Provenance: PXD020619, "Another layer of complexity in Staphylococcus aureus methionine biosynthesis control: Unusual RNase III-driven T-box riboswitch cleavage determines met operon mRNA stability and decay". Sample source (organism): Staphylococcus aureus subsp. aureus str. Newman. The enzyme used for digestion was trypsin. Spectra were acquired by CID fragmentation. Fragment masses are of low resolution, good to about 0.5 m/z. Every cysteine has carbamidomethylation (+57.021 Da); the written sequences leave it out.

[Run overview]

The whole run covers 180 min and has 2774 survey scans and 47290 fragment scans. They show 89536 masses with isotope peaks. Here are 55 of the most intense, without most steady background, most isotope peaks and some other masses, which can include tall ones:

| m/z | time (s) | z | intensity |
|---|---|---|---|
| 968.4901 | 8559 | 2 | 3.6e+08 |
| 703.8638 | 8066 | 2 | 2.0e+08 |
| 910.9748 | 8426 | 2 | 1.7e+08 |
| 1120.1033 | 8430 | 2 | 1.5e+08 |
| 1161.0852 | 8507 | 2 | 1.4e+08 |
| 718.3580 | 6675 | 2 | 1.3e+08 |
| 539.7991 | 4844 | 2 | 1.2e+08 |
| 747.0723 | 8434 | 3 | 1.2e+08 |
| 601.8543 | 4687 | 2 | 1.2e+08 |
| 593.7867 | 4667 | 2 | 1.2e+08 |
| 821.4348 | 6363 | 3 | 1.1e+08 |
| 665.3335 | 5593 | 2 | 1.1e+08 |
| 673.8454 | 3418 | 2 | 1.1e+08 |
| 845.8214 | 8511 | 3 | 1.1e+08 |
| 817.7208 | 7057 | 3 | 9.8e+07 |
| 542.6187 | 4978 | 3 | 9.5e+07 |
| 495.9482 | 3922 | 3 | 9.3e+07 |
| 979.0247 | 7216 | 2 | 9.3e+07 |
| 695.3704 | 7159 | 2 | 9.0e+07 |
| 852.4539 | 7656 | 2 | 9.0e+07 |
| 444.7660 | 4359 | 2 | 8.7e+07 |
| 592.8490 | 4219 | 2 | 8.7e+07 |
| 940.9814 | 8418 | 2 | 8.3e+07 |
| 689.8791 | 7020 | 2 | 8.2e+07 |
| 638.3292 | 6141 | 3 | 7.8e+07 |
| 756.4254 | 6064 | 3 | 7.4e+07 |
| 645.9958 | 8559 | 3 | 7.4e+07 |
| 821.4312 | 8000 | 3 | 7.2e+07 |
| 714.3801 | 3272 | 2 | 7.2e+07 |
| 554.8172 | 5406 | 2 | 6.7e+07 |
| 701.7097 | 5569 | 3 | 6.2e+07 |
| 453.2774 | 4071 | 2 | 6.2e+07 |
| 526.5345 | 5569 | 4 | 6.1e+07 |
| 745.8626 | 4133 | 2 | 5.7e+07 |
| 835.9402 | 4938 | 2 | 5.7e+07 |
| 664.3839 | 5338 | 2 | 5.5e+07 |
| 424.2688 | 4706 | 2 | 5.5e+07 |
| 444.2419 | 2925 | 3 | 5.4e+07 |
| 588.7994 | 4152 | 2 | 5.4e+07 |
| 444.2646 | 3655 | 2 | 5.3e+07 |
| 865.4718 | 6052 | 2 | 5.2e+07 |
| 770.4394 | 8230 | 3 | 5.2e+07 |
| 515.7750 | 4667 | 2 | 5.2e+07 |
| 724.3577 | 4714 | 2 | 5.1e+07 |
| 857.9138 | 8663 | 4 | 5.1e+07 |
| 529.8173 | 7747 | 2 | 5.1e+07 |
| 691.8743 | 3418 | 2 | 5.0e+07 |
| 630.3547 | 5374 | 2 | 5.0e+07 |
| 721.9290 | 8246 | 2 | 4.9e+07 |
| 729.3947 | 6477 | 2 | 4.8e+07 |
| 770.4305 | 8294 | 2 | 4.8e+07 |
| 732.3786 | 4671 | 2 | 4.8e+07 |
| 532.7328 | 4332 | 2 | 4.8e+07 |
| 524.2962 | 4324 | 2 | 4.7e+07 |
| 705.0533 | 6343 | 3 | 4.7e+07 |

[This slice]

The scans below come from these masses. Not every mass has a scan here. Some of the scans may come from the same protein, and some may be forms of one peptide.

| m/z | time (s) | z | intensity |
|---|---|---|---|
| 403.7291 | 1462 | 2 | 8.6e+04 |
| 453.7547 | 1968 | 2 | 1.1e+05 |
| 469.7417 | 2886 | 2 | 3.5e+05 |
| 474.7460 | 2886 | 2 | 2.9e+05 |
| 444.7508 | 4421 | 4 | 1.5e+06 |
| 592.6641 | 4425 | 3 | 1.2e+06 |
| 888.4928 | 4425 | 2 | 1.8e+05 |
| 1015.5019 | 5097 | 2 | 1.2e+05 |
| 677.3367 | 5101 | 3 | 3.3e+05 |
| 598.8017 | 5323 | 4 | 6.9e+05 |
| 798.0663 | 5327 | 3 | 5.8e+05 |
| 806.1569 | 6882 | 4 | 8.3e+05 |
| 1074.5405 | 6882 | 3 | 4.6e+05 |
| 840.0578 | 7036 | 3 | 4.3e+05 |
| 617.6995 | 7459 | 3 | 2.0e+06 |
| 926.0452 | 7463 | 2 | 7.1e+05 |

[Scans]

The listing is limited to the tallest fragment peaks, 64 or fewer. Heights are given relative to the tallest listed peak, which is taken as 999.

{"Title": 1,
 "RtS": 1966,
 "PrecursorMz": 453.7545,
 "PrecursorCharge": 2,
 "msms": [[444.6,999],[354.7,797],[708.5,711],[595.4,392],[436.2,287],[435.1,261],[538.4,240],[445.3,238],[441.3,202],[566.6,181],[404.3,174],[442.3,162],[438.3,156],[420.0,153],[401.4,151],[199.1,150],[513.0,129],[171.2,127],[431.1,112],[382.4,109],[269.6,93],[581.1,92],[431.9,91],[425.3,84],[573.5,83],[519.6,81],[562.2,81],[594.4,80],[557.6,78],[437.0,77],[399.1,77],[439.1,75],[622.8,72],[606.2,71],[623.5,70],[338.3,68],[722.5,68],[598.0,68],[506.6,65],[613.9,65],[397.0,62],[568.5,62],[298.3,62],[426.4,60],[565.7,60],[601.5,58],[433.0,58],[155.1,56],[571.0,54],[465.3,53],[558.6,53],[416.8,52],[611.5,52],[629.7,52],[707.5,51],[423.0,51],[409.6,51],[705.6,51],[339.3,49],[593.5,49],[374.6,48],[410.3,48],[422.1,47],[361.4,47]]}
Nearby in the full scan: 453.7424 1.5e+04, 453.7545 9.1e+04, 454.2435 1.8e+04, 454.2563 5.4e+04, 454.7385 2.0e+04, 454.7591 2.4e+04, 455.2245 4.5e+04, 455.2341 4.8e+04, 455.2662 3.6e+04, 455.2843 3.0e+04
Matches:
1. VVVAEAYR: uncertain, 55%
Peak annotations: 171.2 is a2, 199.1 is b2, 298.3 is b3, 338.3 is y2, 354.7 is y6(2+), 404.3 is y7(2+), 444.6 is precursor-H2O(2+), 538.4 is y4, 708.5 is y6

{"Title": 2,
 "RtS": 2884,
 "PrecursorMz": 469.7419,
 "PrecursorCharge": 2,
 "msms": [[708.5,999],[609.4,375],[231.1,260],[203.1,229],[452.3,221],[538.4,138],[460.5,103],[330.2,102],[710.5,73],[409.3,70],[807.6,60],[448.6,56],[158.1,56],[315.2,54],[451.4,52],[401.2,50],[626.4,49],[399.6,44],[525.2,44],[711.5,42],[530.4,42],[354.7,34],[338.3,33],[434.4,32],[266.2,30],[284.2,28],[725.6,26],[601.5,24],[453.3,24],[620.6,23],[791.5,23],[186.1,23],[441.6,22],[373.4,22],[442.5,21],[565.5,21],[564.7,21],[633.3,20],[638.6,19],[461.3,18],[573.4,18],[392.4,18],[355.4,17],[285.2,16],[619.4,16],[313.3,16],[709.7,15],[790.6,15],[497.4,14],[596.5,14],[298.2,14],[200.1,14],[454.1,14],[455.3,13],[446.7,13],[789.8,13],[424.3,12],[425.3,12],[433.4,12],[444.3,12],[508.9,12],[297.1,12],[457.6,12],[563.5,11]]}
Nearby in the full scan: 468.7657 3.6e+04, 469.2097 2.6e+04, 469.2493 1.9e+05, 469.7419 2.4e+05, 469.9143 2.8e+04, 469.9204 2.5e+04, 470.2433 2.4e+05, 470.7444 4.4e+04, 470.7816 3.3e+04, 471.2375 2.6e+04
Matches:
1. MVVAEAYR: secure, 99%
Peak annotations: 158.1 is y1-NH3, 203.1 is a2, 231.1 is b2, 330.2 is b3, 338.3 is y2, 373.4 is a4, 401.2 is b4, 409.3 is y3, 460.5 is precursor-H2O(2+), 530.4 is b5, 538.4 is y4, 601.5 is b6, 609.4 is y5, 708.5 is y6, 709.7 is y6 M+1, 807.6 is y7

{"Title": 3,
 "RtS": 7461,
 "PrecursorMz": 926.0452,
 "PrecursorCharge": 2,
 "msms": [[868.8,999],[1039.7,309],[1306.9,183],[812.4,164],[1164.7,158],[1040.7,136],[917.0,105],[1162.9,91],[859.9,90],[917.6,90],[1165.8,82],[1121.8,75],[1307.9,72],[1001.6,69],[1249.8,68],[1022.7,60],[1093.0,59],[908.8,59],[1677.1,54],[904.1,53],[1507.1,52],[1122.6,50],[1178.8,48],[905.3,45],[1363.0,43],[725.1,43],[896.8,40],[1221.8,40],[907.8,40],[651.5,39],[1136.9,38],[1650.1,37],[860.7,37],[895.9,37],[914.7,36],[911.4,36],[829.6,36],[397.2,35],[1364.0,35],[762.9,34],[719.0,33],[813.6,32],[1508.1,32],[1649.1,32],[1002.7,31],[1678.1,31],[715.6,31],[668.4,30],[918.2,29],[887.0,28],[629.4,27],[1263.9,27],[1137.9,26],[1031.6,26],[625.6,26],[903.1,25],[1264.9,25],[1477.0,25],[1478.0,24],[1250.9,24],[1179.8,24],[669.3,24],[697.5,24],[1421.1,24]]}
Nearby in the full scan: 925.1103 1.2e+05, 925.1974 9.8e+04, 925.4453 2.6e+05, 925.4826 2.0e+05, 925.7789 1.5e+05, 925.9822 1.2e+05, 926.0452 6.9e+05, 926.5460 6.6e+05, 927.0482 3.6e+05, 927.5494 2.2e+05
Matches:
1. DIVSIGARPINLLNSLR: secure, 99%
Peak annotations: 397.2 is b4-H2O, 697.5 is y6-H2O, 715.6 is y6, 812.4 is b8 or y15(2+), 829.6 is y7, 859.9 is y16-H2O(2+), 868.8 is y16(2+), 917.0 is precursor-H2O(2+), 1039.7 is y9, 1040.7 is y9 M+1, 1178.8 is y10-NH3, 1179.8 is y10-NH3 M+1, 1221.8 is a12, 1306.9 is y12-NH3, 1307.9 is y12-NH3 M+1, 1363.0 is b13, 1364.0 is b13 M+1, 1477.0 is b14, 1478.0 is b14 M+1, 1649.1 is a16, 1677.1 is b16, 1678.1 is b16 M+1

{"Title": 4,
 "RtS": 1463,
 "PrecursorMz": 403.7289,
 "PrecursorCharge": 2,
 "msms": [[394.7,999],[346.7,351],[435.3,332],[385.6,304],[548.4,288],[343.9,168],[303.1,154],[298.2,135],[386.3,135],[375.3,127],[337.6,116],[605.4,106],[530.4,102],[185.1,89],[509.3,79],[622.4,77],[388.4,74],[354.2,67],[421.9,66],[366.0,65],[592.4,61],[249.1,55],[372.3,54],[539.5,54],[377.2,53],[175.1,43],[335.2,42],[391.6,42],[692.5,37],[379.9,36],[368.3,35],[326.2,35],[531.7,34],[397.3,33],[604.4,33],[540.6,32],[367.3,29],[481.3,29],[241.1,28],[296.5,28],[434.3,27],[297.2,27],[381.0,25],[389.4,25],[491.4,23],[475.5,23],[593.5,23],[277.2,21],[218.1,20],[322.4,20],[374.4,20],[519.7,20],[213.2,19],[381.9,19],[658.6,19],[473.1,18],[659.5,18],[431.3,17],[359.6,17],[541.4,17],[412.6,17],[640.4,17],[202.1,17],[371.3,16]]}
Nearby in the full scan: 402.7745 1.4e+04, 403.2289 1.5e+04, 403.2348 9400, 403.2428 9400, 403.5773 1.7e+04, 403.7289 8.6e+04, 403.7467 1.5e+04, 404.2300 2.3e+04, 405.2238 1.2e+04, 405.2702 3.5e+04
Matches:
1. GGSGLHLR[Label:13C(6)15N(4)]: secure, 99%
Peak annotations: 185.1 is y1, 241.1 is b4-H2O, 298.2 is y2, 346.7 is y6(2+), 354.2 is b5-H2O, 372.3 is b5, 375.3 is y7(2+), 394.7 is precursor-H2O(2+), 435.3 is y3, 481.3 is a6, 509.3 is b6, 530.4 is y4-H2O, 548.4 is y4, 604.4 is b7-H2O, 605.4 is y5, 622.4 is b7, 692.5 is y6

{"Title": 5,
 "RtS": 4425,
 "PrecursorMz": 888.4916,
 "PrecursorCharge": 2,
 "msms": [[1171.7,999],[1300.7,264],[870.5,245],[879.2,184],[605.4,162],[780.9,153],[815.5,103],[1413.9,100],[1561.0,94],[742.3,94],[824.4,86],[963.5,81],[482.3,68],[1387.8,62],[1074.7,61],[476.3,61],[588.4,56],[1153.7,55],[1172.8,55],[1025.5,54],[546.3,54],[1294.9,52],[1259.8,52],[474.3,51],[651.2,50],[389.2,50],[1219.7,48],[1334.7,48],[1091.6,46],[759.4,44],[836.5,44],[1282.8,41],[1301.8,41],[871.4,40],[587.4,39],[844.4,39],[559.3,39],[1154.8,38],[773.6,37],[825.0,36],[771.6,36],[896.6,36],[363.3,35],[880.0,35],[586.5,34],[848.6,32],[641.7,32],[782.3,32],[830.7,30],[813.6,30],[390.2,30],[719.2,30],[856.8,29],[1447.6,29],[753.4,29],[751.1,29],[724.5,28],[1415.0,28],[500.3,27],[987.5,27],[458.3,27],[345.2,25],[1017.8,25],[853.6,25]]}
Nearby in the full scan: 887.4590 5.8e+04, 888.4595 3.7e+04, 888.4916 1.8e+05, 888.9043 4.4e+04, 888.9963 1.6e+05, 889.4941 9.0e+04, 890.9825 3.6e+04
Matches:
1. SKFIEPSVEEIKLEK: secure, 99%
Peak annotations: 345.2 is b3-H2O, 363.3 is b3, 389.2 is y3, 458.3 is b4-H2O, 476.3 is b4, 586.5 is y10(2+), 587.4 is b5-H2O, 588.4 is b5-NH3, 605.4 is b5, 759.4 is y6, 771.6 is b7-H2O, 780.9 is y13(2+), 815.5 is b14(2+), 870.5 is b8-H2O, 871.4 is b8-H2O M+1, 1017.8 is b9, 1074.7 is y9, 1153.7 is y10-H2O, 1171.7 is y10, 1172.8 is y10 M+1, 1259.8 is b11, 1282.8 is y11-H2O, 1300.7 is y11, 1301.8 is y11 M+1, 1387.8 is b12, 1413.9 is y12, 1415.0 is y12 M+1, 1561.0 is y13

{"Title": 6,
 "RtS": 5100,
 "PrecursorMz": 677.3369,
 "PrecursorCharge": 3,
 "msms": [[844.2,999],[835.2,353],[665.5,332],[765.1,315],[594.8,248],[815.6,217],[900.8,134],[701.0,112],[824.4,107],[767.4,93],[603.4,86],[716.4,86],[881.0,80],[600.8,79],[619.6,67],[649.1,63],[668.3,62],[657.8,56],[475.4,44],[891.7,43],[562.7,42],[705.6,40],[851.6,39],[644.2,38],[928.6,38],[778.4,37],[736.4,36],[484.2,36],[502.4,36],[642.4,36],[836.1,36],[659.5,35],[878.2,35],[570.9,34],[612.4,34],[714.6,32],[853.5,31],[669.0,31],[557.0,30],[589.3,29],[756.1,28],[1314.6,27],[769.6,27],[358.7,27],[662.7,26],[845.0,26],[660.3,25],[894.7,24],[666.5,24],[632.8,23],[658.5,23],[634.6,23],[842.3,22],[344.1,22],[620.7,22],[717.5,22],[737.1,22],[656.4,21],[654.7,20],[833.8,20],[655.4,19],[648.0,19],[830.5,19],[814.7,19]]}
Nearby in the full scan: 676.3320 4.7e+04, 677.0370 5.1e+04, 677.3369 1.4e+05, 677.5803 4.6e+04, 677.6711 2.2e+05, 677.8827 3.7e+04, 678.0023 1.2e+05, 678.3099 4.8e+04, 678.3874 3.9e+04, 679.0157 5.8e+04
Matches:
1. DDIGTGAYIHDGVIQQATR: secure, 99%
Peak annotations: 344.1 is b3, 475.4 is y4, 484.2 is b5-H2O, 502.4 is b5, 594.8 is y17-H2O(3+), 603.4 is y5, 612.4 is b7-H2O, 619.6 is y11(2+), 657.8 is b13(2+), 701.0 is y12(2+), 714.6 is b14(2+), 716.4 is y6, 717.5 is y6 M+1, 736.4 is y13(2+), 765.1 is y14(2+), 778.4 is b15(2+), 815.6 is y7 or y15(2+), 835.2 is y16-H2O(2+), 844.2 is y16(2+), 878.2 is b17(2+), 900.8 is y17(2+), 928.6 is b18(2+), 1314.6 is b13

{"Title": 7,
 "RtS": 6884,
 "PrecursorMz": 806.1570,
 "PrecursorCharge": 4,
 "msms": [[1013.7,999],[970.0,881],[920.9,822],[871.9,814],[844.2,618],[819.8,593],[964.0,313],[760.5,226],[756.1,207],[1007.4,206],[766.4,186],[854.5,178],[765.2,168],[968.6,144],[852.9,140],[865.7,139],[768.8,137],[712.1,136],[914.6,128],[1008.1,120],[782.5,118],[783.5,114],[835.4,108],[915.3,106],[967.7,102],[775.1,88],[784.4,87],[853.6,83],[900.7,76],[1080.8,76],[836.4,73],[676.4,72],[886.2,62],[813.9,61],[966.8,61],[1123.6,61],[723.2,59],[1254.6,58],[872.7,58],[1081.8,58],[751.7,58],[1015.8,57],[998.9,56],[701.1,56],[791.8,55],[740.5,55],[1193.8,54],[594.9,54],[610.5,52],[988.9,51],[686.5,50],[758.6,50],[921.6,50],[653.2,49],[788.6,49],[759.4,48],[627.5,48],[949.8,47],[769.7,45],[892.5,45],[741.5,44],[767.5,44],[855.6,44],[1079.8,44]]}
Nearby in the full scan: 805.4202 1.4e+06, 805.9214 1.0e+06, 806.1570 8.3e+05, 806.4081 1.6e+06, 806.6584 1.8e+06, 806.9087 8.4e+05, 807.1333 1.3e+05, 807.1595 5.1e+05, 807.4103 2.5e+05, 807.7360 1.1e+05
Against scan 6, the neutral mass is about 1191.61 Da heavier. The peaks in common include that scan's y14(2+), y16(2+) and y17(2+).
Matches:
1. AIMFFGVPNSKDDIGTGAYIHDGVIQQATR: probable, 90%
Peak annotations: 712.1 is b13(2+), 765.2 is y14(2+), 766.4 is b7, 767.5 is b7 M+1, 768.8 is b14(2+), 819.8 is y23(3+), 844.2 is y16(2+), 854.5 is y8-H2O, 855.6 is y8-H2O M+1, 871.9 is y25(3+), 900.7 is y17(2+), 920.9 is y26(3+), 970.0 is y27(3+)

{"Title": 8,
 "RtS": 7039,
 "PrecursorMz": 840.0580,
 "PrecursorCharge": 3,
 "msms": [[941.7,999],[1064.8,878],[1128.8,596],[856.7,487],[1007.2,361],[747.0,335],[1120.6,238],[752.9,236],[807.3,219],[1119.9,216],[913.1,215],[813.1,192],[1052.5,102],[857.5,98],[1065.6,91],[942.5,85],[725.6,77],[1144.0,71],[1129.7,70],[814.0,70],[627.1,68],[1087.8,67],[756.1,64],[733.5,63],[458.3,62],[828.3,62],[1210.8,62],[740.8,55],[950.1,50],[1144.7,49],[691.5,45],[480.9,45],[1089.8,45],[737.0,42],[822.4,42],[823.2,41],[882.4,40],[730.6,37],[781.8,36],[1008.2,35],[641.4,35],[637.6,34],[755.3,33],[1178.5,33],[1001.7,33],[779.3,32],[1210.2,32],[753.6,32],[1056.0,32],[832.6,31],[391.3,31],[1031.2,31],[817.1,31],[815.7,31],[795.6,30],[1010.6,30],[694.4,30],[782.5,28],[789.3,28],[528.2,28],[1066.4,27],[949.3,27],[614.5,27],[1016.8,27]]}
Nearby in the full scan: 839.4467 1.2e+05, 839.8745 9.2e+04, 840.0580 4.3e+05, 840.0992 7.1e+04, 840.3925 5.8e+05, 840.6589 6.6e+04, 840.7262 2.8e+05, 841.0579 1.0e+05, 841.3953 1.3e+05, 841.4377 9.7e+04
Matches:
1. VYQDMGLSDQEYEKVCDILGR: secure, 99%
Peak annotations: 391.3 is b3, 458.3 is y4, 627.1 is y10(2+), 691.5 is y11(2+), 694.4 is b6, 752.9 is y19(3+), 807.3 is b7, 813.1 is y13(2+), 832.6 is y7, 856.7 is y14(2+), 913.1 is y15(2+), 941.7 is y16(2+), 1007.2 is y17(2+), 1064.8 is y18(2+), 1119.9 is y19-H2O(2+) or y19-NH3(2+), 1128.8 is y19(2+), 1144.0 is b19(2+), 1210.2 is y20(2+)

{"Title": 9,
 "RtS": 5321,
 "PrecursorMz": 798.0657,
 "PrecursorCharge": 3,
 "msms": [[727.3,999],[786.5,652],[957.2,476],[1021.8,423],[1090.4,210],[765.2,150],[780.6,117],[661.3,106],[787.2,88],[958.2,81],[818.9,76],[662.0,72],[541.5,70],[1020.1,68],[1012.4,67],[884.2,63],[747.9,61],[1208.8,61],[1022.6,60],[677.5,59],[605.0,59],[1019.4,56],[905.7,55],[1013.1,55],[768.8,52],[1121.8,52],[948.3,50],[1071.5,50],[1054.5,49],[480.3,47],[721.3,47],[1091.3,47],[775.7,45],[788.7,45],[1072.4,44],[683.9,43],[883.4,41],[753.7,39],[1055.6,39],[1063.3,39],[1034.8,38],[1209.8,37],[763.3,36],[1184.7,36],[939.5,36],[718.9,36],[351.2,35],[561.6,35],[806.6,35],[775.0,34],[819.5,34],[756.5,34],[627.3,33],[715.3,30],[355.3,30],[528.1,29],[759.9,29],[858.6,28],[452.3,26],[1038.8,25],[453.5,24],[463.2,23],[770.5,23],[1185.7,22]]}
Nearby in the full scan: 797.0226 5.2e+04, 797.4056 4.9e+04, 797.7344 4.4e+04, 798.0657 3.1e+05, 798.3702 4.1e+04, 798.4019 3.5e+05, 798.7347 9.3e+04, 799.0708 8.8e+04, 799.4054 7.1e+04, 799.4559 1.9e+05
Matches:
1. VNHEFESLDLSSEVEK[Label:13C(6)15N(2)]GESIK[Label:13C(6)15N(2)]: secure, 99%
Peak annotations: 351.2 is b3, 355.3 is y3, 480.3 is b4, 541.5 is y5, 561.6 is y10(2+), 605.0 is y11(2+), 627.3 is b5, 661.3 is y12(2+), 677.5 is y6, 727.3 is y19(3+), 756.5 is b6, 765.2 is y20(3+), 775.7 is y14(2+), 806.6 is y7, 858.6 is b15(2+), 905.7 is y8, 957.2 is y17(2+), 1021.8 is y18(2+), 1034.8 is y9, 1063.3 is b19(2+), 1071.5 is b9, 1090.4 is y19(2+), 1121.8 is y10, 1184.7 is b10, 1185.7 is b10 M+1, 1208.8 is y11, 1209.8 is y11 M+1

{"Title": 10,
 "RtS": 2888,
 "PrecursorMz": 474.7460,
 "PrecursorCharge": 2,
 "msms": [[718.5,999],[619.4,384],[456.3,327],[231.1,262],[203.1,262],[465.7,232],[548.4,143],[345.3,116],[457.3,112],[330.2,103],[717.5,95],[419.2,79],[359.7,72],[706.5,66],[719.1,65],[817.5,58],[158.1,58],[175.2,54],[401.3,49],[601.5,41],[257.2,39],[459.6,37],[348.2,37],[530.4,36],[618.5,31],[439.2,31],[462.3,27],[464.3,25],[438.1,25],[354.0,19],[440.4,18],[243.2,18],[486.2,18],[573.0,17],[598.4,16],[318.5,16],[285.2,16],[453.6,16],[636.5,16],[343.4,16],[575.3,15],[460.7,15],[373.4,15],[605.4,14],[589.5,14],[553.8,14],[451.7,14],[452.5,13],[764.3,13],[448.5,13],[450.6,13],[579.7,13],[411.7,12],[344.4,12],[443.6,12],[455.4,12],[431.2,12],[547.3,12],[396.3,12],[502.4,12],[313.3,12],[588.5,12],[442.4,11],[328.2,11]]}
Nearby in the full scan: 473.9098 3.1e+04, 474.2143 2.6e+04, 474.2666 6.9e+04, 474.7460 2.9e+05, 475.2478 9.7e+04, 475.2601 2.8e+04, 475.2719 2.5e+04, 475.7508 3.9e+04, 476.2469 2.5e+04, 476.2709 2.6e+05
Relative to scan 2, this peptide measures about 10.01 Da heavier. Recurring here: scan 2's b2 and b3. Shifted by that mass: that scan's y2 to 348.2, y3 to 419.2, y4 to 548.4, y5 to 619.4, y6 to 718.5.
Matches:
1. MVVAEAYR[Label:13C(6)15N(4)]: secure, 99%
Peak annotations: 203.1 is a2, 231.1 is b2, 330.2 is b3, 348.2 is y2, 359.7 is y6(2+), 419.2 is y3, 465.7 is precursor-H2O(2+), 548.4 is y4, 619.4 is y5, 718.5 is y6, 817.5 is y7

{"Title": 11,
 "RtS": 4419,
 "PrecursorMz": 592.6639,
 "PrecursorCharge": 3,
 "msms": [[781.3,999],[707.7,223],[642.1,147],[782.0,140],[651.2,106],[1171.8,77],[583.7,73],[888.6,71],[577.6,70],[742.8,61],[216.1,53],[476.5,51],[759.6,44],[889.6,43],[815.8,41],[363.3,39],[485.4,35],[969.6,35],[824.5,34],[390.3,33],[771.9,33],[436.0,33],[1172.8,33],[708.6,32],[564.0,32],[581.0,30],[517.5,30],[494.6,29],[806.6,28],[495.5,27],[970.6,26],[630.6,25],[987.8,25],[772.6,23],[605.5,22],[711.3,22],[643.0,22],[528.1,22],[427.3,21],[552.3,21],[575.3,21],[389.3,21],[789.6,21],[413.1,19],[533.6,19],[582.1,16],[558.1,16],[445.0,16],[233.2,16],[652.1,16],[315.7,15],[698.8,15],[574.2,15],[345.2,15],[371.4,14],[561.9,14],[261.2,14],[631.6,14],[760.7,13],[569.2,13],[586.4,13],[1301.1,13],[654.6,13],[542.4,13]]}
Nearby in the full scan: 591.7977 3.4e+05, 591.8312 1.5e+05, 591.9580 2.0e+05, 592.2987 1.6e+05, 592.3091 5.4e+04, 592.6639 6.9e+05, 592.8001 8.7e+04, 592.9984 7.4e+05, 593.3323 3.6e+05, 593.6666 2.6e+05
Same neutral mass as scan 5, at another charge and at about the same time. The peaks in common include scan 5's b3, b4, b5, b14(2+), y3, y6, y10 and y13(2+).
Matches:
1. SKFIEPSVEEIKLEK: secure, 99%
Peak annotations: 216.1 is b2, 363.3 is b3, 389.3 is y3, 476.5 is b4, 494.6 is y8(2+), 517.5 is y4, 605.5 is b5, 642.1 is y11-H2O(2+), 651.2 is y11(2+), 707.7 is y12(2+), 759.6 is y6, 760.7 is y6 M+1, 781.3 is y13(2+), 789.6 is b7, 815.8 is b14(2+), 987.8 is y8, 1171.8 is y10, 1172.8 is y10 M+1

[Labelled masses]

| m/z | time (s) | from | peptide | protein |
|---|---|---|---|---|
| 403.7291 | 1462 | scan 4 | GGSGLHLR[Label:13C(6)15N(4)] | purL |
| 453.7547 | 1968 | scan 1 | VVVAEAYR (uncertain) | a variant or close relative of purL, if the peptide is right |
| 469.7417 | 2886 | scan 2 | MVVAEAYR | purL |
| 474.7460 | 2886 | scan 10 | MVVAEAYR[Label:13C(6)15N(4)] | purL |
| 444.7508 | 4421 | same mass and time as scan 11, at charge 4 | SKFIEPSVEEIKLEK | purL |
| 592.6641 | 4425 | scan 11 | SKFIEPSVEEIKLEK | purL |
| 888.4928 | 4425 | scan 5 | SKFIEPSVEEIKLEK | purL |
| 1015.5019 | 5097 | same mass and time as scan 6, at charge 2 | DDIGTGAYIHDGVIQQATR | hemB |
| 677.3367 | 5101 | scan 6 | DDIGTGAYIHDGVIQQATR | hemB |
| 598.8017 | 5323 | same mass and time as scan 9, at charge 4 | VNHEFESLDLSSEVEK[Label:13C(6)15N(2)]GESIK[Label:13C(6)15N(2)] | purL |
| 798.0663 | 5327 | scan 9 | VNHEFESLDLSSEVEK[Label:13C(6)15N(2)]GESIK[Label:13C(6)15N(2)] | purL |
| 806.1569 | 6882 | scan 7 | AIMFFGVPNSKDDIGTGAYIHDGVIQQATR | hemB |
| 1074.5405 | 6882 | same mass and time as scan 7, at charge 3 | AIMFFGVPNSKDDIGTGAYIHDGVIQQATR | hemB |
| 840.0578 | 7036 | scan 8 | VYQDMGLSDQEYEKVCDILGR | purL |
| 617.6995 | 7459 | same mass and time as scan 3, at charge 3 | DIVSIGARPINLLNSLR | purL |
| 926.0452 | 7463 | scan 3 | DIVSIGARPINLLNSLR | purL |

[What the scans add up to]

- Scans 2, 3, 4, 5, 8, 9, 10 and 11: 6 peptides of Phosphoribosylformylglycinamidine synthase subunit PurL (purL, A6QFS7). These scans cover residues 2-37, 122-138, 290-297, 474-481 and 597-617 of its 729 residues. Scan 1 may belong here too.
- Scans 6 and 7: 2 peptides of Delta-aminolevulinic acid dehydratase (hemB, P0C1R9). These scans cover residues 73-102 of its 323 residues.